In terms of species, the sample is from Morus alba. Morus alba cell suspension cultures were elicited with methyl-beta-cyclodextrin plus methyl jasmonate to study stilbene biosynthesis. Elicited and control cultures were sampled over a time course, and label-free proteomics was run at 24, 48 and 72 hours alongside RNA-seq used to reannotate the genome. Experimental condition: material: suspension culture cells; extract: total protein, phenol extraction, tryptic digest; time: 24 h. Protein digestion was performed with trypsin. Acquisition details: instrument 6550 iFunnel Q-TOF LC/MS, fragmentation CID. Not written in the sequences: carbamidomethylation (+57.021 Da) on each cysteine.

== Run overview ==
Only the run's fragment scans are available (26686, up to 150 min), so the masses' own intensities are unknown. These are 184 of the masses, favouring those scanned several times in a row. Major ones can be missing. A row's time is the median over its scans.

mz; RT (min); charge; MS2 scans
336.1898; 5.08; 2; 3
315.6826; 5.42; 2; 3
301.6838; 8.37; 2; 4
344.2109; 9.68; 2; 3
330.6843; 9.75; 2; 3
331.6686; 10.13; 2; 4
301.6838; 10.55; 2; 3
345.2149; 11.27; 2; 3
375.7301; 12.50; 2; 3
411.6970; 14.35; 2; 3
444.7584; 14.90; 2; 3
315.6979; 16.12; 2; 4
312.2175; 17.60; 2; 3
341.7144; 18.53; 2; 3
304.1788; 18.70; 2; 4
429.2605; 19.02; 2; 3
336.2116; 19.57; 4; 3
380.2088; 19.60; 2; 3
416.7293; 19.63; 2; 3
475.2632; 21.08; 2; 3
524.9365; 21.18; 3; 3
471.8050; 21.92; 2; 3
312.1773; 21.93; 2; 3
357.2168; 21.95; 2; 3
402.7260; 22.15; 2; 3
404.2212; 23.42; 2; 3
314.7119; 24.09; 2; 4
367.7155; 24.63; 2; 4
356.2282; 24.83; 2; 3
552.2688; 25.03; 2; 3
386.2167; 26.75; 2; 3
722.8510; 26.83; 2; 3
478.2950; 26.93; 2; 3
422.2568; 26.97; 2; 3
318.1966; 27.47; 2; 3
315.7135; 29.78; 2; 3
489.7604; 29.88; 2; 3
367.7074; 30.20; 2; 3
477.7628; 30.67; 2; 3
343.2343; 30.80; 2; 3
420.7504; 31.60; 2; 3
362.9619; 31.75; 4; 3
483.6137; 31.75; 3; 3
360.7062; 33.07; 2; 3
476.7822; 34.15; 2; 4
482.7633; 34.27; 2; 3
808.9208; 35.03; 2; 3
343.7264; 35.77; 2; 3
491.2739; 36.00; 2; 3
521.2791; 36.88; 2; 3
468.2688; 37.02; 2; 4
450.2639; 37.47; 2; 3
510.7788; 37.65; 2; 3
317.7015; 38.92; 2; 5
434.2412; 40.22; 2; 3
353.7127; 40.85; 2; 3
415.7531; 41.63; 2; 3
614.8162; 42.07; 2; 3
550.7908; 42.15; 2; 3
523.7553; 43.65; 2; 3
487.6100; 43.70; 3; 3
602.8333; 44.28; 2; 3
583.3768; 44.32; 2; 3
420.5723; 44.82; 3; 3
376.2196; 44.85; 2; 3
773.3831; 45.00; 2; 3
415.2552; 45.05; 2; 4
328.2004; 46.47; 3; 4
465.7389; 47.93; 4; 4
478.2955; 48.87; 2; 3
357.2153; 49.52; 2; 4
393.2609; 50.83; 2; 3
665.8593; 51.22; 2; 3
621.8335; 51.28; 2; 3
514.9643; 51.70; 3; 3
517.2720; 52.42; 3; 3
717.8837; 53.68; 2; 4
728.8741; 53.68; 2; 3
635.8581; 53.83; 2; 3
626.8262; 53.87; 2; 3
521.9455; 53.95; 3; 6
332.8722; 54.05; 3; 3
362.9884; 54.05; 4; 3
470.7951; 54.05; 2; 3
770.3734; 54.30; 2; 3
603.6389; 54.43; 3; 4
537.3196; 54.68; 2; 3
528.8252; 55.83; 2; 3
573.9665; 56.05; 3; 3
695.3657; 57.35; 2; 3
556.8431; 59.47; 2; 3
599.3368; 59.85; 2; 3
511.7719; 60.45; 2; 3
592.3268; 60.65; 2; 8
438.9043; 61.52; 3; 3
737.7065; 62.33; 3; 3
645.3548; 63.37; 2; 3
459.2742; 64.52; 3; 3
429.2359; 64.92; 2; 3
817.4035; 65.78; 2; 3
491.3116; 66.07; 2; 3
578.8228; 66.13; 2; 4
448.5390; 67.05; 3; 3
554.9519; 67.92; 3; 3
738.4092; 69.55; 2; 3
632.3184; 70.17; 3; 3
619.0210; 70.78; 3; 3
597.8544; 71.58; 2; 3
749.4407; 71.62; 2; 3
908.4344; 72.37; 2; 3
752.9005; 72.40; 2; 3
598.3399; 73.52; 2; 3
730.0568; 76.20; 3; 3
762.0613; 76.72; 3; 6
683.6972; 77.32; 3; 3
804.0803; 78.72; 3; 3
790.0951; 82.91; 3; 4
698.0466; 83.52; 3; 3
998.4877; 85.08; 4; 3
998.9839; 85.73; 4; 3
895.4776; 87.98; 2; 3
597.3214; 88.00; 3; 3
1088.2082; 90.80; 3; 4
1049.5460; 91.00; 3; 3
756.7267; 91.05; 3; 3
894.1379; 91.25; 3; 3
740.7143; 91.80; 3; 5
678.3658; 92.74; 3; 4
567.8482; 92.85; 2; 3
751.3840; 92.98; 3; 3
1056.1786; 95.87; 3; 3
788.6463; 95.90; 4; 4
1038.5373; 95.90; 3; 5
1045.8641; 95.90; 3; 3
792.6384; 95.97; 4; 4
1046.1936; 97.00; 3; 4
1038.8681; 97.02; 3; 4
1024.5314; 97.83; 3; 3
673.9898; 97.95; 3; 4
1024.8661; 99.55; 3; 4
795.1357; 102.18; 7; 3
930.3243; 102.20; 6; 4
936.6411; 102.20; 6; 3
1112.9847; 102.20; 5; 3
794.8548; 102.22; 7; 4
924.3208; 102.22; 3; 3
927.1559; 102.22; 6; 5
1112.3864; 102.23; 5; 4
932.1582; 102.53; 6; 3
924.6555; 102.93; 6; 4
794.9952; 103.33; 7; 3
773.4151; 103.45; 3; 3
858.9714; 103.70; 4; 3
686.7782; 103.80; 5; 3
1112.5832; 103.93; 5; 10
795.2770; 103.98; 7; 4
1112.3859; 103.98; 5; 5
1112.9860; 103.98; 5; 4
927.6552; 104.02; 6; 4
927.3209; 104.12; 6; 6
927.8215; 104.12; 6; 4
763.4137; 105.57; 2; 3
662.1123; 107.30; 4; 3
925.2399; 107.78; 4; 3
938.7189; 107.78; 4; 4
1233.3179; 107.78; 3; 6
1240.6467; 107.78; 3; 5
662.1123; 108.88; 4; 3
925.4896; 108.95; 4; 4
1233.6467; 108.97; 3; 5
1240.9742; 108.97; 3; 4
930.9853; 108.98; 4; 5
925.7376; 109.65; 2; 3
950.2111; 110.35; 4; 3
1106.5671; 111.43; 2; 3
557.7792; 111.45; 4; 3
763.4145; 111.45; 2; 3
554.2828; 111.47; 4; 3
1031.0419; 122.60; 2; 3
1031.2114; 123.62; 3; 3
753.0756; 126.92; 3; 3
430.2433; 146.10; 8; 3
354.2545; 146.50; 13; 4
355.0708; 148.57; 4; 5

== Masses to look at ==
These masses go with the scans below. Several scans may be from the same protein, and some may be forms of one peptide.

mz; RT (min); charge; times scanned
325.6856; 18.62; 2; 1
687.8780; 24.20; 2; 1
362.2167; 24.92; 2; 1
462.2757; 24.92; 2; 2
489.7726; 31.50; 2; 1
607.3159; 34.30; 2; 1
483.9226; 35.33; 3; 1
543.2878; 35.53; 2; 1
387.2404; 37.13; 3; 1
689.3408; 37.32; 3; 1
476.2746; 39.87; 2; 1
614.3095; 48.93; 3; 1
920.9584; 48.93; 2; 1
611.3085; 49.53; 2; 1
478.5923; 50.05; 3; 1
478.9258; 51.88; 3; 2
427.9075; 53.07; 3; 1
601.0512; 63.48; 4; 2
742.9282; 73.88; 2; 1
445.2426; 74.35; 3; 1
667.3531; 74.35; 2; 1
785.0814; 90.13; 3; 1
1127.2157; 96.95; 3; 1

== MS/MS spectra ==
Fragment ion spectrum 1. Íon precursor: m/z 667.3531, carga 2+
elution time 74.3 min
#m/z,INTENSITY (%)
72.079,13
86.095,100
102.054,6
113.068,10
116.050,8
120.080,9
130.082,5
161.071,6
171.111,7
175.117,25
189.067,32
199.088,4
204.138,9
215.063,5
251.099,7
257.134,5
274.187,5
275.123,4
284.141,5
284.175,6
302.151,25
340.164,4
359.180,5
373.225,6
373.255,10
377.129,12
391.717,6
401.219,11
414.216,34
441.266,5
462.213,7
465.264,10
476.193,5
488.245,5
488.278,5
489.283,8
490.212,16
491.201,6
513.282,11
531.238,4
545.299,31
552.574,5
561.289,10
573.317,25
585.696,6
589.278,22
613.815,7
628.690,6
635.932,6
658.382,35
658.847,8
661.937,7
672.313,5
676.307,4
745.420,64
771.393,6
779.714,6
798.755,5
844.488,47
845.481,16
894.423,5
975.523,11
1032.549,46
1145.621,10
Possible identities: {"GMIGMVSIGDVVR": "99%"}
Source protein: CBS domain-containing protein CBSX3 (L484_022685, W9R5S5, Morus notabilis)
Fragment annotation:
  72.079 imm V
  86.095 imm L/I
  161.071 a2+
  171.111 internal IG
  175.117 y1+
  189.067 b2+
  274.187 y2+
  284.141 b3-H2O+
  302.151 b3+
  373.255 y3+
  401.219 internal IGMV
  462.213 a5+
  488.278 y4+
  490.212 b5+
  545.299 y5+
  573.317 y11++
  589.278 b6+
  658.382 y6+
  658.847 precursor-NH3++
  676.307 b7+
  745.420 y7+
  771.393 b8-H2O+
  844.488 y8+
  975.523 y9+
  1032.549 y10+
  1145.621 y11+

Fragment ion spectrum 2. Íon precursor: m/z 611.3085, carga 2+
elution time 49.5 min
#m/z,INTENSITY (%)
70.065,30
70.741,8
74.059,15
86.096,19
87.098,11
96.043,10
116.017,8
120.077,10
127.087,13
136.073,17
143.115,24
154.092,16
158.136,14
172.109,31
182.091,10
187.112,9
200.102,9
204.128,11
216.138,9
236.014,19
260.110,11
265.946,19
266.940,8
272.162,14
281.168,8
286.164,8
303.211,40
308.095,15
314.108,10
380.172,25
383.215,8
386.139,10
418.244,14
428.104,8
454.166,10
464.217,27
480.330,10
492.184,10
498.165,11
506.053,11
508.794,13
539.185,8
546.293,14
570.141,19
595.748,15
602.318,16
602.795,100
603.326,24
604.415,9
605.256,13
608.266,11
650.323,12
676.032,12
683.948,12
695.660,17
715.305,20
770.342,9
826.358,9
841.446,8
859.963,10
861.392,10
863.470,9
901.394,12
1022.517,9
Possible identities: {"QAMQLMTDKR": "40%"}
Source protein: CBS domain-containing protein CBSX3 (L484_022685, W9R5S5, Morus notabilis), if the peptide is right
Fragment annotation:
  74.059 imm T
  86.096 imm L/I
  172.109 a2+
  182.091 b2-H2O+
  200.102 b2+
  303.211 y2+
  418.244 y3+
  602.795 precursor-NH3++
  650.323 y5+
  901.394 b8-H2O+
  1022.517 y8+

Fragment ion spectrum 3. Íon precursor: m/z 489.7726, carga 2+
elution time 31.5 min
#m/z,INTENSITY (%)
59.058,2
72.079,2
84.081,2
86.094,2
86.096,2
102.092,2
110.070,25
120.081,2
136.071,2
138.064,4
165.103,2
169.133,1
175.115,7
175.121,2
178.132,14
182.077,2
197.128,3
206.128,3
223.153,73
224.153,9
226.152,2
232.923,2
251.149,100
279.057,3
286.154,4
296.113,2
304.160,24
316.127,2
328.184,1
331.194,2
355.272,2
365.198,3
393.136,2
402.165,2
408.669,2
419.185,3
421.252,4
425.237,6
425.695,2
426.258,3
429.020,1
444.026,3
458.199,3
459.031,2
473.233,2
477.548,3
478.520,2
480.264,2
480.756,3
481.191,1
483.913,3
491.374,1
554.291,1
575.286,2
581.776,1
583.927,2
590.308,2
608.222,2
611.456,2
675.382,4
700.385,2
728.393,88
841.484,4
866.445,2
Possible identities: {"HIPVIDER": "98%"}
Source protein: CBS domain-containing protein CBSX3 (L484_022685, W9R5S5, Morus notabilis)
Fragment annotation:
  72.079 imm V
  86.096 imm L/I
  110.070 imm H
  169.133 internal PV-CO
  175.121 y1+
  197.128 internal PV
  223.153 a2+
  251.149 b2+
  286.154 y2-H2O+
  304.160 y2+
  328.184 internal VID
  402.165 y3-NH3+
  419.185 y3+
  425.237 internal PVID
  675.382 b6+
  728.393 y6+
  841.484 y7+

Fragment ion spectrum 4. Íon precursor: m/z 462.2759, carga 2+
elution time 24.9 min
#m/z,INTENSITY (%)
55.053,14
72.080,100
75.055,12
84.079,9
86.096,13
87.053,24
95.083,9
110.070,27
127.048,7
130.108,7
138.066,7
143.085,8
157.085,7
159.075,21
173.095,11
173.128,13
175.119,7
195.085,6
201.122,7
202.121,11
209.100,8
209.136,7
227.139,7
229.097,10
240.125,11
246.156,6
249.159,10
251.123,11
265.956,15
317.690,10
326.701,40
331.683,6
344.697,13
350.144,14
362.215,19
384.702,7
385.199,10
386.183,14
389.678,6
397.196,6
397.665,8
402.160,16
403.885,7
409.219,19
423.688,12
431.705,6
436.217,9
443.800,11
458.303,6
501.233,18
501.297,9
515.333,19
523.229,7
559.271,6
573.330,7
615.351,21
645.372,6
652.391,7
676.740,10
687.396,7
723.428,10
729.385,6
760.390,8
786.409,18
Possible identities: {"SLAHGGLIR": "99%"}
Source protein: 40S ribosomal protein S12 (L484_013506, W9R0I8, Morus notabilis)
Fragment annotation:
  86.096 imm L/I
  110.070 imm H
  173.128 a2+
  175.119 y1+
  201.122 b2+
  326.701 y6++
  362.215 y7++
  409.219 b4+
  458.303 y4+
  515.333 y5+
  652.391 y6+
  723.428 y7+

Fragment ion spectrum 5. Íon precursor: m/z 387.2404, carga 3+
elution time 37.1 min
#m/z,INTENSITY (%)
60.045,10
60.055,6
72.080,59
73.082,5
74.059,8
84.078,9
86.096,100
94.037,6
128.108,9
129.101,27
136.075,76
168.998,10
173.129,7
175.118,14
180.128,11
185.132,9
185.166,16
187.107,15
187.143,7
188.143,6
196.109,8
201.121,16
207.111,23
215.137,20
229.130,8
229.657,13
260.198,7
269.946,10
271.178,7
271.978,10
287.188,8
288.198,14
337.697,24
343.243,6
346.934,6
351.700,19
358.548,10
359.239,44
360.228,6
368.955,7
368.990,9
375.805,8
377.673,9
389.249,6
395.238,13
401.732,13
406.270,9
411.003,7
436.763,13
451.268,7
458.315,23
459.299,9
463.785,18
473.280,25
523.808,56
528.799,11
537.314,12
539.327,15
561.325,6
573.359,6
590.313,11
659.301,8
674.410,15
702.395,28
Possible identities: {"LTRPAYVALR": "90%"}
Source protein: Aspartic proteinase nepenthesin-1 (L484_017553, W9R017, Morus notabilis)
Fragment annotation:
  72.080 imm V
  73.082 imm V isotope
  74.059 imm T
  86.096 imm L/I
  136.075 imm Y
  175.118 y1+
  187.143 a2+
  215.137 b2+
  229.657 y4++
  271.178 y2-NH3+
  288.198 y2+
  343.243 a3+
  351.700 b6++
  359.239 y3+
  395.238 y7++
  451.268 b4-NH3+
  458.315 y4+
  473.280 y8++
  523.808 y9++
  539.327 b5+
  702.395 b6+

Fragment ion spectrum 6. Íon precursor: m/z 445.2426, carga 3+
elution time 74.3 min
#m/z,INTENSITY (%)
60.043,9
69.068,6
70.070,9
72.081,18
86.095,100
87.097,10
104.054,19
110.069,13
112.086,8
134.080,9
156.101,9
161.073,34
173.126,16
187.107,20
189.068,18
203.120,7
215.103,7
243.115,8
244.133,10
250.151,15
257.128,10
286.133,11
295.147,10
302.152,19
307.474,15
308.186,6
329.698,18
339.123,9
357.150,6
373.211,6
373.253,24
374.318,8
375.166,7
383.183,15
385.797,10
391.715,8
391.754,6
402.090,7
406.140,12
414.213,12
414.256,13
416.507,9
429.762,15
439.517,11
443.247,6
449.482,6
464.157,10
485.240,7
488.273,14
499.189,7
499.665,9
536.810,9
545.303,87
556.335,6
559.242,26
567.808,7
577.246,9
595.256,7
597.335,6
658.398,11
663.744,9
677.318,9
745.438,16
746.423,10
Same neutral mass as scan 1, in a different charge state and at about the same time. Recurring here: that scan's b2+, b3+, y3+, y5+ and y6+.
Possible identities: {"GMIGMVSIGDVVR": "90%"}
Source protein: CBS domain-containing protein CBSX3 (L484_022685, W9R5S5, Morus notabilis)
Fragment annotation:
  60.043 imm S
  72.081 imm V
  86.095 imm L/I
  87.097 imm L/I isotope
  104.054 imm M
  112.086 imm R-NH3
  161.073 a2+
  187.107 internal VS
  189.068 b2+
  215.103 internal DV
  302.152 b3+
  329.698 y6++
  373.211 y7++
  373.253 y3+
  375.166 internal GMVS
  488.273 y9++
  545.303 y5+
  658.398 y6+

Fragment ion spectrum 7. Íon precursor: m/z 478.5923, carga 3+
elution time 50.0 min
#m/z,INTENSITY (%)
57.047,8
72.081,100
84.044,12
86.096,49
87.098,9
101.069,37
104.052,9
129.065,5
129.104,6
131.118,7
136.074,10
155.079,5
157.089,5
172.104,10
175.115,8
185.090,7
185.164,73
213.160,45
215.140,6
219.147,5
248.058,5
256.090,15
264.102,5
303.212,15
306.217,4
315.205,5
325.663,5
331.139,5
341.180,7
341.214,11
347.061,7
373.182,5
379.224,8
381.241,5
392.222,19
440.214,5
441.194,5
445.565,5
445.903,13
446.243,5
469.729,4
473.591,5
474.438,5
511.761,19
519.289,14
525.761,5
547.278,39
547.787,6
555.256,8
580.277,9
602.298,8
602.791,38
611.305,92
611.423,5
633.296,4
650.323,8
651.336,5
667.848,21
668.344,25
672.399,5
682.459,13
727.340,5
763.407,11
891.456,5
Possible identities: {"VLQAMQLMTDKR": "99%"}
Source protein: CBS domain-containing protein CBSX3 (L484_022685, W9R5S5, Morus notabilis)
Fragment annotation:
  72.081 imm V
  84.044 imm Q-NH3
  86.096 imm L/I
  87.098 imm L/I isotope
  101.069 imm Q
  104.052 imm M
  185.164 a2+
  213.160 b2+
  303.212 y2+
  325.663 y5++
  341.214 b3+
  445.565 y11+++
  446.243 y7++
  511.761 y8++
  519.289 y4+
  547.278 y9++
  602.298 y10-H2O++
  602.791 y10-NH3++
  611.305 y10++
  633.296 y5-NH3+
  650.323 y5+
  667.848 y11++
  763.407 y6+
  891.456 y7+

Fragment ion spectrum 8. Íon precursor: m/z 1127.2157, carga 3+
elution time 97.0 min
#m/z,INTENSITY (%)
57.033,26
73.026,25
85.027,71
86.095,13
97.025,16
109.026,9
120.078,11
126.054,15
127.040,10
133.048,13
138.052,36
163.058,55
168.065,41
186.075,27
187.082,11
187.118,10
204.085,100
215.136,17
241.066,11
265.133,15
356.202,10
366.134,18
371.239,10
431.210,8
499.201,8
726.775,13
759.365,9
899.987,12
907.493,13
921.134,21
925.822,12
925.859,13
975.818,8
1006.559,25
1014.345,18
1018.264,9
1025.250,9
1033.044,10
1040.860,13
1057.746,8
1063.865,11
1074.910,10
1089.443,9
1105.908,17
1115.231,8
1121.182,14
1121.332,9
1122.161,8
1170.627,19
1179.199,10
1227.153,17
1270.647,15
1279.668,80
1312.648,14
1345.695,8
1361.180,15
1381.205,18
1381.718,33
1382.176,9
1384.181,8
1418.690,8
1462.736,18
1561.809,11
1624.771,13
Possible identities: unknown

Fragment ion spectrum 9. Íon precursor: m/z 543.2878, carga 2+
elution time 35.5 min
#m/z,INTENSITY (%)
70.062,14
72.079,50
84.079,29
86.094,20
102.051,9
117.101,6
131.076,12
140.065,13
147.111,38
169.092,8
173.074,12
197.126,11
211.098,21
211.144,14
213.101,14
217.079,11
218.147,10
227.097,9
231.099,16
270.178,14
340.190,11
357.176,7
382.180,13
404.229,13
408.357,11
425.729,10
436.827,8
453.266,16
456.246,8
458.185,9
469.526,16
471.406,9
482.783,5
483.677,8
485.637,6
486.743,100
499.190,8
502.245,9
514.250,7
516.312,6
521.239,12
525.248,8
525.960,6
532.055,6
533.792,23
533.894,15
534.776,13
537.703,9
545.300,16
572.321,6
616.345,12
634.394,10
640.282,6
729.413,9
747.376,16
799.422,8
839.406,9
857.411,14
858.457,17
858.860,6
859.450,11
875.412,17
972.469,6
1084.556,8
Possible identities: {"LPESSPAWAK": "99%"}
Source protein: 2-keto-3-deoxy-L-rhamnonate aldolase (L484_001702, W9QTL7, Morus notabilis)
Fragment annotation:
  70.062 imm P
  84.079 imm K-NH3
  86.094 imm L/I
  147.111 y1+
  211.144 b2+
  218.147 y2+
  340.190 b3+
  404.229 y3+
  486.743 y9++
  514.250 b5+
  534.776 precursor-NH3++
  572.321 y5+
  857.411 y8-H2O+
  875.412 y8+
  972.469 y9+

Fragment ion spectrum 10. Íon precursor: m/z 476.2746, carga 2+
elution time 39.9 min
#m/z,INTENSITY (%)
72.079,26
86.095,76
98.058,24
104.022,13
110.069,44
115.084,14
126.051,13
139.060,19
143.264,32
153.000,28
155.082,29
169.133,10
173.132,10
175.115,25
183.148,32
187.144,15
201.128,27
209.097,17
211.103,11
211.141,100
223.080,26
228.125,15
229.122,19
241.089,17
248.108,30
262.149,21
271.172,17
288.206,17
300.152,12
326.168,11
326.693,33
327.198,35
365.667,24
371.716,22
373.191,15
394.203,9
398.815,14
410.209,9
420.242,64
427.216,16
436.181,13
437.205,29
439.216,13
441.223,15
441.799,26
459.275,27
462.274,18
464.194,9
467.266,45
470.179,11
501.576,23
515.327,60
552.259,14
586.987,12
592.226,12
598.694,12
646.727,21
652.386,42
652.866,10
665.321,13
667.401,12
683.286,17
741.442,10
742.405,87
Relative to scan 4, this peptide measures about 28.00 Da heavier. Shared peaks include scan 4's y1+, y5+, y6+ and y6++. Moved by the same mass: that scan's b2+ to 229.122, b4+ to 437.205.
Possible identities: {"[+27.9949]-SLAHGGLIR": "70%", "S[+27.9949]LAHGGLIR": "15%"}
The fragments leave the site open.
Source protein: 40S ribosomal protein S12 (L484_013506, W9R0I8, Morus notabilis)
Fragment annotation for the leading candidate:
  86.095 imm L/I
  110.069 imm H
  175.115 y1+
  211.103 b2-H2O+
  229.122 b2+
  271.172 y2-NH3+
  288.206 y2+
  300.152 b3+
  326.693 y6++
  437.205 b4+
  467.266 precursor-H2O++
  515.327 y5+
  652.386 y6+

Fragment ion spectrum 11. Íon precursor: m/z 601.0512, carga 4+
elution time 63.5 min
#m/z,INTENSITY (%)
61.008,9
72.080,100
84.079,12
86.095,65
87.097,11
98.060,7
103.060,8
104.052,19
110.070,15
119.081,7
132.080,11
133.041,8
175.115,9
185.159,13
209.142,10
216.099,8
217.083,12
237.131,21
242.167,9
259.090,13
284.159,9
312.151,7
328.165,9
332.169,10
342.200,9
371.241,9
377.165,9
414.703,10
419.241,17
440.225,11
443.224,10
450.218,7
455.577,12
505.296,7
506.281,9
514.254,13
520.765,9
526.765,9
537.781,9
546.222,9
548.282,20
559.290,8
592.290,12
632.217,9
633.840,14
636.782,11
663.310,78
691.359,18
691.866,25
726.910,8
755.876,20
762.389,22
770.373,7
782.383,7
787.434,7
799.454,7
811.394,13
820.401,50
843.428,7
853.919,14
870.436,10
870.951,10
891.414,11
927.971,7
Possible identities: no reliable match

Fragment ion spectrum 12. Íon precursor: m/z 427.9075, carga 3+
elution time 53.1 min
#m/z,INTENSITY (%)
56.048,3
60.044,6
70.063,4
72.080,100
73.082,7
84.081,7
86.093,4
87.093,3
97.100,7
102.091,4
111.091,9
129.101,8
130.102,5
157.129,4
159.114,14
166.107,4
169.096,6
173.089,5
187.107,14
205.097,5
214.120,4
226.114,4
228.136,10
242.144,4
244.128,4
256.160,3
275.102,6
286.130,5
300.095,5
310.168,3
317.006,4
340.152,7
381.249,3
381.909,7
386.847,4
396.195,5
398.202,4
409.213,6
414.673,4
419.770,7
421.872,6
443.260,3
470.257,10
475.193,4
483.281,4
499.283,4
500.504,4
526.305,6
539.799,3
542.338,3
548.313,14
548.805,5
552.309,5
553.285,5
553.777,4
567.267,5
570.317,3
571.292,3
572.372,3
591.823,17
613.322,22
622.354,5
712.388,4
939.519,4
Possible identities: {"VSGVNIVPHFGR": "99%"}
Source protein: NEDD8-activating enzyme E1 catalytic subunit (L484_007346, W9QV23, Morus notabilis)
Fragment annotation:
  60.044 imm S
  70.063 imm P
  72.080 imm V
  73.082 imm V isotope
  86.093 imm L/I
  159.114 a2+
  169.096 b2-H2O+
  187.107 b2+
  205.097 internal FG
  214.120 internal VN
  226.114 b3-H2O+
  228.136 internal NI
  244.128 b3+
  443.260 b9-H2O++
  470.257 y8++
  539.799 y10-NH3++
  548.313 y10++
  552.309 b6-H2O+
  570.317 b6+
  591.823 y11++
  613.322 y5+
  712.388 y6+
  939.519 y8+

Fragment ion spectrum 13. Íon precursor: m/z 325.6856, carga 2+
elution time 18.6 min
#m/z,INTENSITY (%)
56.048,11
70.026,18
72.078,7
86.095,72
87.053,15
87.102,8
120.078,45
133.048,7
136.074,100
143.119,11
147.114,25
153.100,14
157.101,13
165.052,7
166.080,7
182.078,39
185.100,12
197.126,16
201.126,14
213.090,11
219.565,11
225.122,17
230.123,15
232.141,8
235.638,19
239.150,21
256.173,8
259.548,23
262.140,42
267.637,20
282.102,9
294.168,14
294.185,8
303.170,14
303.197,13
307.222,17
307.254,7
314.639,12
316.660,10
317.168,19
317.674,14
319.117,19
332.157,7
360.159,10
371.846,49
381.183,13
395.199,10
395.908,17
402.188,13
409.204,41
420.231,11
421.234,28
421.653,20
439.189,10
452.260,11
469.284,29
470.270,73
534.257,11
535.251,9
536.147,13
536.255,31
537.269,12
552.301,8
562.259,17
Possible identities: unidentified

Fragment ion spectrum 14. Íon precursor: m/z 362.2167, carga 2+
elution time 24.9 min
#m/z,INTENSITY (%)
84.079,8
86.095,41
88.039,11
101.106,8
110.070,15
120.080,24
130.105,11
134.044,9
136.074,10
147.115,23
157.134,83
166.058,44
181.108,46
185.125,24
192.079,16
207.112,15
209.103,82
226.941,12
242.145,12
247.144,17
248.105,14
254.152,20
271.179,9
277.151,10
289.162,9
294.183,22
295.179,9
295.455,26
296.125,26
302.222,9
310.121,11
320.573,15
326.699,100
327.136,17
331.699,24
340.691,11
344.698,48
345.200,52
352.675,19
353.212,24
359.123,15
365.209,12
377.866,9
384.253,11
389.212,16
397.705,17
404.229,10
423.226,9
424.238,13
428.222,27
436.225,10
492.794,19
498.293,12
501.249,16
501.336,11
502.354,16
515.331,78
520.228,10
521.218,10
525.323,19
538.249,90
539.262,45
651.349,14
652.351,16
Compared with scan 4, the neutral mass is about 200.12 Da lighter. Shared peaks include that scan's y5+ and y6++. Moved by the same mass: scan 4's b4+ to 209.103 (b2+ here).
Possible identities: {"AHGGLIR": "85%"}
Source protein: 40S ribosomal protein S12 (L484_013506, W9R0I8, Morus notabilis)
Fragment annotation:
  86.095 imm L/I
  110.070 imm H
  181.108 a2+
  209.103 b2+
  271.179 y2-NH3+
  326.699 y6++
  353.212 precursor-H2O++
  384.253 y3-NH3+
  436.225 b5+
  515.331 y5+

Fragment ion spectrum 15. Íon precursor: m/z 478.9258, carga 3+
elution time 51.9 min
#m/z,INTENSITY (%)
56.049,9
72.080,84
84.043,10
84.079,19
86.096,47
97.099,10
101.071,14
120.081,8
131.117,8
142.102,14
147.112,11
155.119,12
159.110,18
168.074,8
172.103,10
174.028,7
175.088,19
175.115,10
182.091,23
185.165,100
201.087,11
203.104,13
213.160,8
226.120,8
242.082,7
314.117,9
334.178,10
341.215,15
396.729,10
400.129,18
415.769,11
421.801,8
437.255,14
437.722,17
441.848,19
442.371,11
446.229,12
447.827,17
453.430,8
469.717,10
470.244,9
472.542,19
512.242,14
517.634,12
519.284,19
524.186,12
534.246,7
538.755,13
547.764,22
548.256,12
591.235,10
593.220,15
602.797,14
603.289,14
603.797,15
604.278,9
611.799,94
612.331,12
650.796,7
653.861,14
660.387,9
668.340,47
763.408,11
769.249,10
Relative to scan 7, this peptide measures about 1.00 Da heavier. Shared peaks include that scan's b2+, b3+, y4+ and y6+. Shifted by that mass, divided by the ion's charge: scan 7's y9++ to 547.764, y10++ to 611.799, y11++ to 668.340.
Possible identities: {"VLQAMQ[+0.9840]LMTDKR": "80%"}
Source protein: CBS domain-containing protein CBSX3 (L484_022685, W9R5S5, Morus notabilis), if the peptide is right
Fragment annotation:
  72.080 imm V
  84.043 imm Q-NH3
  84.079 imm K-NH3
  86.096 imm L/I
  101.071 imm Q
  175.115 y1+
  185.165 a2+
  213.160 b2+
  341.215 b3+
  437.722 y7-H2O++
  512.242 y8++
  519.284 y4+
  538.755 y9-H2O++
  547.764 y9++
  602.797 y10-H2O++
  603.289 y10-NH3++
  611.799 y10++
  668.340 y11++
  763.408 y6+

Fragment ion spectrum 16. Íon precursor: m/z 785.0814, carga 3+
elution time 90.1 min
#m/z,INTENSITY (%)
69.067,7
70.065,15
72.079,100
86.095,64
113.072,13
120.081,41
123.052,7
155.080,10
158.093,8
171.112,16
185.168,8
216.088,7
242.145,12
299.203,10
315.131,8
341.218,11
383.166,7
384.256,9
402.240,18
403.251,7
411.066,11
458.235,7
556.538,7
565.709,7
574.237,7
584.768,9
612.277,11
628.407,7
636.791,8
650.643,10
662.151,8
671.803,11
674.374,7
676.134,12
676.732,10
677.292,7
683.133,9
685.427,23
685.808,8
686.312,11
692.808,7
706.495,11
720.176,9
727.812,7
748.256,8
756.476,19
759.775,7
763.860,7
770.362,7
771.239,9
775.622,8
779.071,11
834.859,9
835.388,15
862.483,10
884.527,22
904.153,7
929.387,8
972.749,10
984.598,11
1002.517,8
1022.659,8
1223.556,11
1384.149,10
Possible identities: {"VALGCGHDNEGLFVGAAGLLGLGR": "90%"}
Source protein: Aspartic proteinase nepenthesin-1 (L484_017553, W9R017, Morus notabilis)
Fragment annotation:
  72.079 imm V
  86.095 imm L/I
  120.081 imm F
  158.093 y1-NH3+
  171.112 b2+
  341.218 b4+
  402.240 y4+
  612.277 b12++
  628.407 y6+
  677.292 b13-NH3++
  685.427 y7+
  685.808 b13++
  686.312 b13++ isotope
  756.476 y8+
  763.860 b15++
  779.071 precursor-H2O+++
  884.527 y10+
  1223.556 b12+

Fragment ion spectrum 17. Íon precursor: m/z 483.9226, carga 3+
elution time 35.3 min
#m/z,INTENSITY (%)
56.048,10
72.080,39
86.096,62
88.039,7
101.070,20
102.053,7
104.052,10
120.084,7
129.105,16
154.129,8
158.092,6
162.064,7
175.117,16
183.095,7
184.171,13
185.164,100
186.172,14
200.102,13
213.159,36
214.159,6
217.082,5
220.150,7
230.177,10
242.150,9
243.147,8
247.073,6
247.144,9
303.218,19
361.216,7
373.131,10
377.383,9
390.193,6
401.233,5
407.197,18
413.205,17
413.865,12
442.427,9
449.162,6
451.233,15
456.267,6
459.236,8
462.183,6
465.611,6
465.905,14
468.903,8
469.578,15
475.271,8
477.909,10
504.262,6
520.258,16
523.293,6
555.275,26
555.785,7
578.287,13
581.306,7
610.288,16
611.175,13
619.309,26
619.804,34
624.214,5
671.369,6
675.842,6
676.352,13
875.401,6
Relative to scan 7, this peptide measures about 15.99 Da heavier. Recurring here: that scan's b2+ and y2+. Moved by the same mass, divided by the ion's charge: scan 7's y9++ to 555.275, y10++ to 619.309, y11++ to 675.842.
Possible identities: {"VLQAMQLM[+15.9949]TDKR": "65%", "VLQAM[+15.9949]QLMTDKR": "25%"}
The fragments leave the site open.
Source protein: CBS domain-containing protein CBSX3 (L484_022685, W9R5S5, Morus notabilis)
Fragment annotation for the leading candidate:
  72.080 imm V
  86.096 imm L/I
  88.039 imm D
  101.070 imm Q
  104.052 imm M
  158.092 y1-NH3+
  175.117 y1+
  185.164 a2+
  200.102 internal QA
  213.159 b2+
  217.082 internal TD
  242.150 internal LQ
  303.218 y2+
  413.205 y10+++
  555.275 y9++
  610.288 y10-H2O++
  619.309 y10++
  675.842 y11++

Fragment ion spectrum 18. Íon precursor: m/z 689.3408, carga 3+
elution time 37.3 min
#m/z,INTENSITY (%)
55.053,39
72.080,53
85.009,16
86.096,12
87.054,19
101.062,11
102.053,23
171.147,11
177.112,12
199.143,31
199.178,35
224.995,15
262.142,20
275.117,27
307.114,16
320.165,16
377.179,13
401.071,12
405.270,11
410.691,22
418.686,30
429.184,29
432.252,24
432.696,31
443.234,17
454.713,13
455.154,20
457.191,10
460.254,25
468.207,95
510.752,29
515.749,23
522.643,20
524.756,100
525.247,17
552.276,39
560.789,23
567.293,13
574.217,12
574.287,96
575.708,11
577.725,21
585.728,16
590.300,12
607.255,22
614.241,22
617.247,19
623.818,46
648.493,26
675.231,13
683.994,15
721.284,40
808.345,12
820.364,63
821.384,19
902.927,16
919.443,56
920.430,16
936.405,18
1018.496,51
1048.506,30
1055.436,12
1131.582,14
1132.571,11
Possible identities: {"SMTHHNVGALVVVNSEEDK": "90%"}
Source protein: CBS domain-containing protein CBSX3 (L484_022685, W9R5S5, Morus notabilis)
Fragment annotation:
  72.080 imm V
  86.096 imm L/I
  87.054 imm N
  199.143 internal VV
  262.142 y2+
  410.691 y7++
  432.696 b8++
  457.191 b4+
  468.207 b9++
  515.749 b10-H2O++
  524.756 b10++
  574.287 b11++
  607.255 y5+
  623.818 b12++
  820.364 y7+
  902.927 b17++
  919.443 y8+
  1018.496 y9+
  1048.506 b10+
  1131.582 y10+

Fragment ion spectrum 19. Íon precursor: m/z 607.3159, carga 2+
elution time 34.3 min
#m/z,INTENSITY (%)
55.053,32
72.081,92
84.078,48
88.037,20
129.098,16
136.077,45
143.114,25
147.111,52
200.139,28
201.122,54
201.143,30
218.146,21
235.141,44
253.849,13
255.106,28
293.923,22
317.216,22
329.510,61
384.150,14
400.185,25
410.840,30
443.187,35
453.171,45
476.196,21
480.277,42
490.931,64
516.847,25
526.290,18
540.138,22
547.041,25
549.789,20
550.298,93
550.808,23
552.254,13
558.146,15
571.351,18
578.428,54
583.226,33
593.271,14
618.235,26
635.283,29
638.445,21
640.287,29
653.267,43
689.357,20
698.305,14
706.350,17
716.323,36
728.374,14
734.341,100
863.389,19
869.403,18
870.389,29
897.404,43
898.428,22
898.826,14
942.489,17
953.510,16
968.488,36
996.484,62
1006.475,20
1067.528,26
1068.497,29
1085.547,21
Possible identities: {"DRESFVYVAK": "99%"}
Source protein: 14-3-3-like protein D (L484_004812, W9RKB8, Morus notabilis)
Fragment annotation:
  72.081 imm V
  88.037 a1+
  136.077 imm Y
  147.111 y1+
  200.139 y2-H2O+
  201.122 y2-NH3+
  218.146 y2+
  255.106 b2-NH3+
  317.216 y3+
  384.150 b3-NH3+
  480.277 y4+
  549.789 y9++
  635.283 b5+
  706.350 a6+
  716.323 b6-H2O+
  734.341 b6+
  897.404 b7+
  942.489 y8+
  996.484 b8+
  1067.528 b9+

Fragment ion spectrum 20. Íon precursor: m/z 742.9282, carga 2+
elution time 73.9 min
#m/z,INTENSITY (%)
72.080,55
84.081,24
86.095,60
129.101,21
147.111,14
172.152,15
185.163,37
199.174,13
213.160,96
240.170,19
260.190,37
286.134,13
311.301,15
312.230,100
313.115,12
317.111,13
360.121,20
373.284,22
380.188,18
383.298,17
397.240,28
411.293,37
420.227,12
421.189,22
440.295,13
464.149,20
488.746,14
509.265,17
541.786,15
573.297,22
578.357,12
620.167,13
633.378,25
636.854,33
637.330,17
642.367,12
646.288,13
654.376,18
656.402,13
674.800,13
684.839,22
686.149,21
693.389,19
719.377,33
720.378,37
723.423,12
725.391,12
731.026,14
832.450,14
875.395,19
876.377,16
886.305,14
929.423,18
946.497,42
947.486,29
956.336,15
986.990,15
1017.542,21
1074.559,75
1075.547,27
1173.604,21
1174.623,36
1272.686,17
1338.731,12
Possible identities: {"VLVVGAGGLGCELLK": "99%"}
Source protein: NEDD8-activating enzyme E1 catalytic subunit (L484_007346, W9QV23, Morus notabilis)
Fragment annotation:
  72.080 imm V
  84.081 imm K-NH3
  86.095 imm L/I
  129.101 y1-H2O+
  147.111 y1+
  185.163 a2+
  213.160 b2+
  260.190 y2+
  312.230 b3+
  373.284 y3+
  383.298 a4+
  411.293 b4+
  509.265 y10++
  578.357 b7-H2O+
  636.854 y13++
  693.389 y14++
  719.377 y6+
  832.450 y7+
  946.497 y9+
  1017.542 y10+
  1074.559 y11+
  1173.604 y12+
  1272.686 y13+
  1338.731 b14+

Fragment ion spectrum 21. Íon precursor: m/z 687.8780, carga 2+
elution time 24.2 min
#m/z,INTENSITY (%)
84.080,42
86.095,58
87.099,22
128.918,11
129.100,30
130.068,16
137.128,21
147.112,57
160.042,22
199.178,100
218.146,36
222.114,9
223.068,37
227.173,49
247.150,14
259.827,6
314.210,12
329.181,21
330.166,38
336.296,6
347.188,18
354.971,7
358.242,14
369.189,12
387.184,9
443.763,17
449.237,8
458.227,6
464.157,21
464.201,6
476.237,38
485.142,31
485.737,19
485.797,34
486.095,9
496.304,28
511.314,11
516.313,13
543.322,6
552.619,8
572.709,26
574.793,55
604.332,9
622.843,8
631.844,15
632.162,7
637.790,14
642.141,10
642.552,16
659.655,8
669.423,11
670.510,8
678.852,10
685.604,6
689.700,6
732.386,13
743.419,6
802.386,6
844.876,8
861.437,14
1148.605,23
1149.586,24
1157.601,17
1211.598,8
Possible identities: {"ILSSIEQKEEAK": "99%"}
Source protein: 14-3-3-like protein D (L484_004812, W9RKB8, Morus notabilis)
Fragment annotation:
  84.080 imm K-NH3
  86.095 imm L/I
  147.112 y1+
  199.178 a2+
  218.146 y2+
  227.173 b2+
  314.210 b3+
  329.181 y3-H2O+
  330.166 y3-NH3+
  347.188 y3+
  387.184 internal KEE
  458.227 y4-H2O+
  476.237 y4+
  496.304 b5-H2O+
  574.793 y10++
  604.332 y5+
  732.386 y6+
  861.437 y7+
  1157.601 b10+
  1211.598 b11-NH3+

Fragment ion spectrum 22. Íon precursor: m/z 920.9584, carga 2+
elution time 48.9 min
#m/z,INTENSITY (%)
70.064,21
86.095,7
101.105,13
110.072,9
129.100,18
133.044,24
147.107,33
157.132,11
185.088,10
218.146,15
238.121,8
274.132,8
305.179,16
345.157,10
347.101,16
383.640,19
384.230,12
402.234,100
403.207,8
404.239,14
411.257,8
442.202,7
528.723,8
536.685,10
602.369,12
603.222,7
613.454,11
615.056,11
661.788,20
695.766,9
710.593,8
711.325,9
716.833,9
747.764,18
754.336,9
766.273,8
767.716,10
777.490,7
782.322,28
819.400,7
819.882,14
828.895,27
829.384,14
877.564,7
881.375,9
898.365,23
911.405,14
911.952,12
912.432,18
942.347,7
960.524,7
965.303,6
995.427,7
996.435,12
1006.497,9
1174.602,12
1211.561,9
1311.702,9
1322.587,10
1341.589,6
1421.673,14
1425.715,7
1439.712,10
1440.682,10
Possible identities: {"ALCADHNVNMLTVPSAK": "99%"}
Source protein: 40S ribosomal protein S12 (L484_013506, W9R0I8, Morus notabilis)
Fragment annotation:
  70.064 imm P
  86.095 imm L/I
  110.072 imm H
  133.044 imm C(cam)
  157.132 a2+
  218.146 y2+
  305.179 y3+
  345.157 b3+
  347.101 internal CAD
  384.230 y4-H2O+
  402.234 y4+
  411.257 internal LTVP
  711.325 b13-H2O++
  782.322 b7+
  819.882 y15-H2O++
  828.895 y15++
  911.952 precursor-H2O++
  912.432 precursor-NH3++
  960.524 y9+
  995.427 b9+
  1322.587 b12-H2O+
  1421.673 b13-H2O+
  1425.715 y13+

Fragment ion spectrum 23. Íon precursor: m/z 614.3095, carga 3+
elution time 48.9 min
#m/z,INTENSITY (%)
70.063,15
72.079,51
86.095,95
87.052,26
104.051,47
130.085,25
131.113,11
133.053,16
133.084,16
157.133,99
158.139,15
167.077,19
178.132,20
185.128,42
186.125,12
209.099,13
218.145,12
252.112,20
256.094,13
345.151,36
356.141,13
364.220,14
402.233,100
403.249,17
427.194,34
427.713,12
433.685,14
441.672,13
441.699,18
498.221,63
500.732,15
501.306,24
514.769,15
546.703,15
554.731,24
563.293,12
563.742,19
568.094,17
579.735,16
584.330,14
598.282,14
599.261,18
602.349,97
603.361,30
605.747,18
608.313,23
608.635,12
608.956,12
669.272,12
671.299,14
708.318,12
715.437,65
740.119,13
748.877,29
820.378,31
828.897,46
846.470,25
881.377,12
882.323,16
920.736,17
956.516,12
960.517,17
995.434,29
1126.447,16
Same neutral mass as scan 22, in a different charge state and at about the same time. The peaks in common include scan 22's b9+, y4+, y9+ and y15++.
Possible identities: {"ALCADHNVNMLTVPSAK": "99%"}
Source protein: 40S ribosomal protein S12 (L484_013506, W9R0I8, Morus notabilis)
Fragment annotation:
  70.063 imm P
  72.079 imm V
  86.095 imm L/I
  104.051 imm M
  130.085 y1-NH3+
  157.133 a2+
  185.128 b2+
  402.233 y4+
  498.221 b9++
  501.306 y5+
  554.731 b10-H2O++
  563.742 b10++
  602.349 y6+
  608.635 precursor-NH3+++
  715.437 y7+
  748.877 y14++
  820.378 y15-NH3++
  828.897 y15++
  846.470 y8+
  960.517 y9+
  995.434 b9+

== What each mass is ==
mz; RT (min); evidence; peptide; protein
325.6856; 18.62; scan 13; unknown; -
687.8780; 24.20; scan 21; ILSSIEQKEEAK; 14-3-3-like protein D (W9RKB8)
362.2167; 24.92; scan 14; AHGGLIR; 40S ribosomal protein S12 (W9R0I8)
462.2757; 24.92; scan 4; SLAHGGLIR; 40S ribosomal protein S12 (W9R0I8)
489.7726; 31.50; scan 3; HIPVIDER; CBS domain-containing protein CBSX3 (W9R5S5)
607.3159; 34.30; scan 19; DRESFVYVAK; 14-3-3-like protein D (W9RKB8)
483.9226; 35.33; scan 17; VLQAMQLM[+15.9949]TDKR (site uncertain); CBS domain-containing protein CBSX3 (W9R5S5)
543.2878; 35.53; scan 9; LPESSPAWAK; 2-keto-3-deoxy-L-rhamnonate aldolase (W9QTL7)
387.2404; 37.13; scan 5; LTRPAYVALR; Aspartic proteinase nepenthesin-1 (W9R017)
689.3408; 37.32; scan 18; SMTHHNVGALVVVNSEEDK; CBS domain-containing protein CBSX3 (W9R5S5)
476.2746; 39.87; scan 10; [+27.9949]-SLAHGGLIR (site uncertain); 40S ribosomal protein S12 (W9R0I8)
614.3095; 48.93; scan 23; ALCADHNVNMLTVPSAK; 40S ribosomal protein S12 (W9R0I8)
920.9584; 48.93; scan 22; ALCADHNVNMLTVPSAK; 40S ribosomal protein S12 (W9R0I8)
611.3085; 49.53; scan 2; QAMQLMTDKR (only a guess); CBS domain-containing protein CBSX3 (W9R5S5), if the peptide is right
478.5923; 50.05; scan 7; VLQAMQLMTDKR; CBS domain-containing protein CBSX3 (W9R5S5)
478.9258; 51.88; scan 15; VLQAMQ[+0.9840]LMTDKR (uncertain); CBS domain-containing protein CBSX3 (W9R5S5), if the peptide is right
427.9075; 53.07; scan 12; VSGVNIVPHFGR; NEDD8-activating enzyme E1 catalytic subunit (W9QV23)
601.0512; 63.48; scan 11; unknown; -
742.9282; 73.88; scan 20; VLVVGAGGLGCELLK; NEDD8-activating enzyme E1 catalytic subunit (W9QV23)
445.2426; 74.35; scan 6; GMIGMVSIGDVVR; CBS domain-containing protein CBSX3 (W9R5S5)
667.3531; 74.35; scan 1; GMIGMVSIGDVVR; CBS domain-containing protein CBSX3 (W9R5S5)
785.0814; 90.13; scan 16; VALGCGHDNEGLFVGAAGLLGLGR; Aspartic proteinase nepenthesin-1 (W9R017)
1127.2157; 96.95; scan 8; unknown; -

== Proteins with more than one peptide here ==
- Scans 1, 3, 6, 7, 17 and 18: 4 peptides of CBS domain-containing protein CBSX3 (L484_022685, W9R5S5, Morus notabilis). These scans cover residues 86-104, 150-161 and 164-184 of its 474 residues. Scans 2 and 15 may belong here too.
- Scans 4, 10, 14, 22 and 23: 3 peptides of 40S ribosomal protein S12 (L484_013506, W9R0I8, Morus notabilis). These scans cover residues 35-43 and 77-93 of its 141 residues.
- Scans 5 and 16: 2 peptides of Aspartic proteinase nepenthesin-1 (L484_017553, W9R017, Morus notabilis). These scans cover residues 254-277 and 379-388 of its 491 residues.
- Scans 12 and 20: 2 peptides of NEDD8-activating enzyme E1 catalytic subunit (L484_007346, W9QV23, Morus notabilis). These scans cover residues 45-59 and 124-135 of its 464 residues.
- Scans 19 and 21: 2 peptides of 14-3-3-like protein D (L484_004812, W9RKB8, Morus notabilis). These scans cover residues 4-13 and 63-74 of its 644 residues.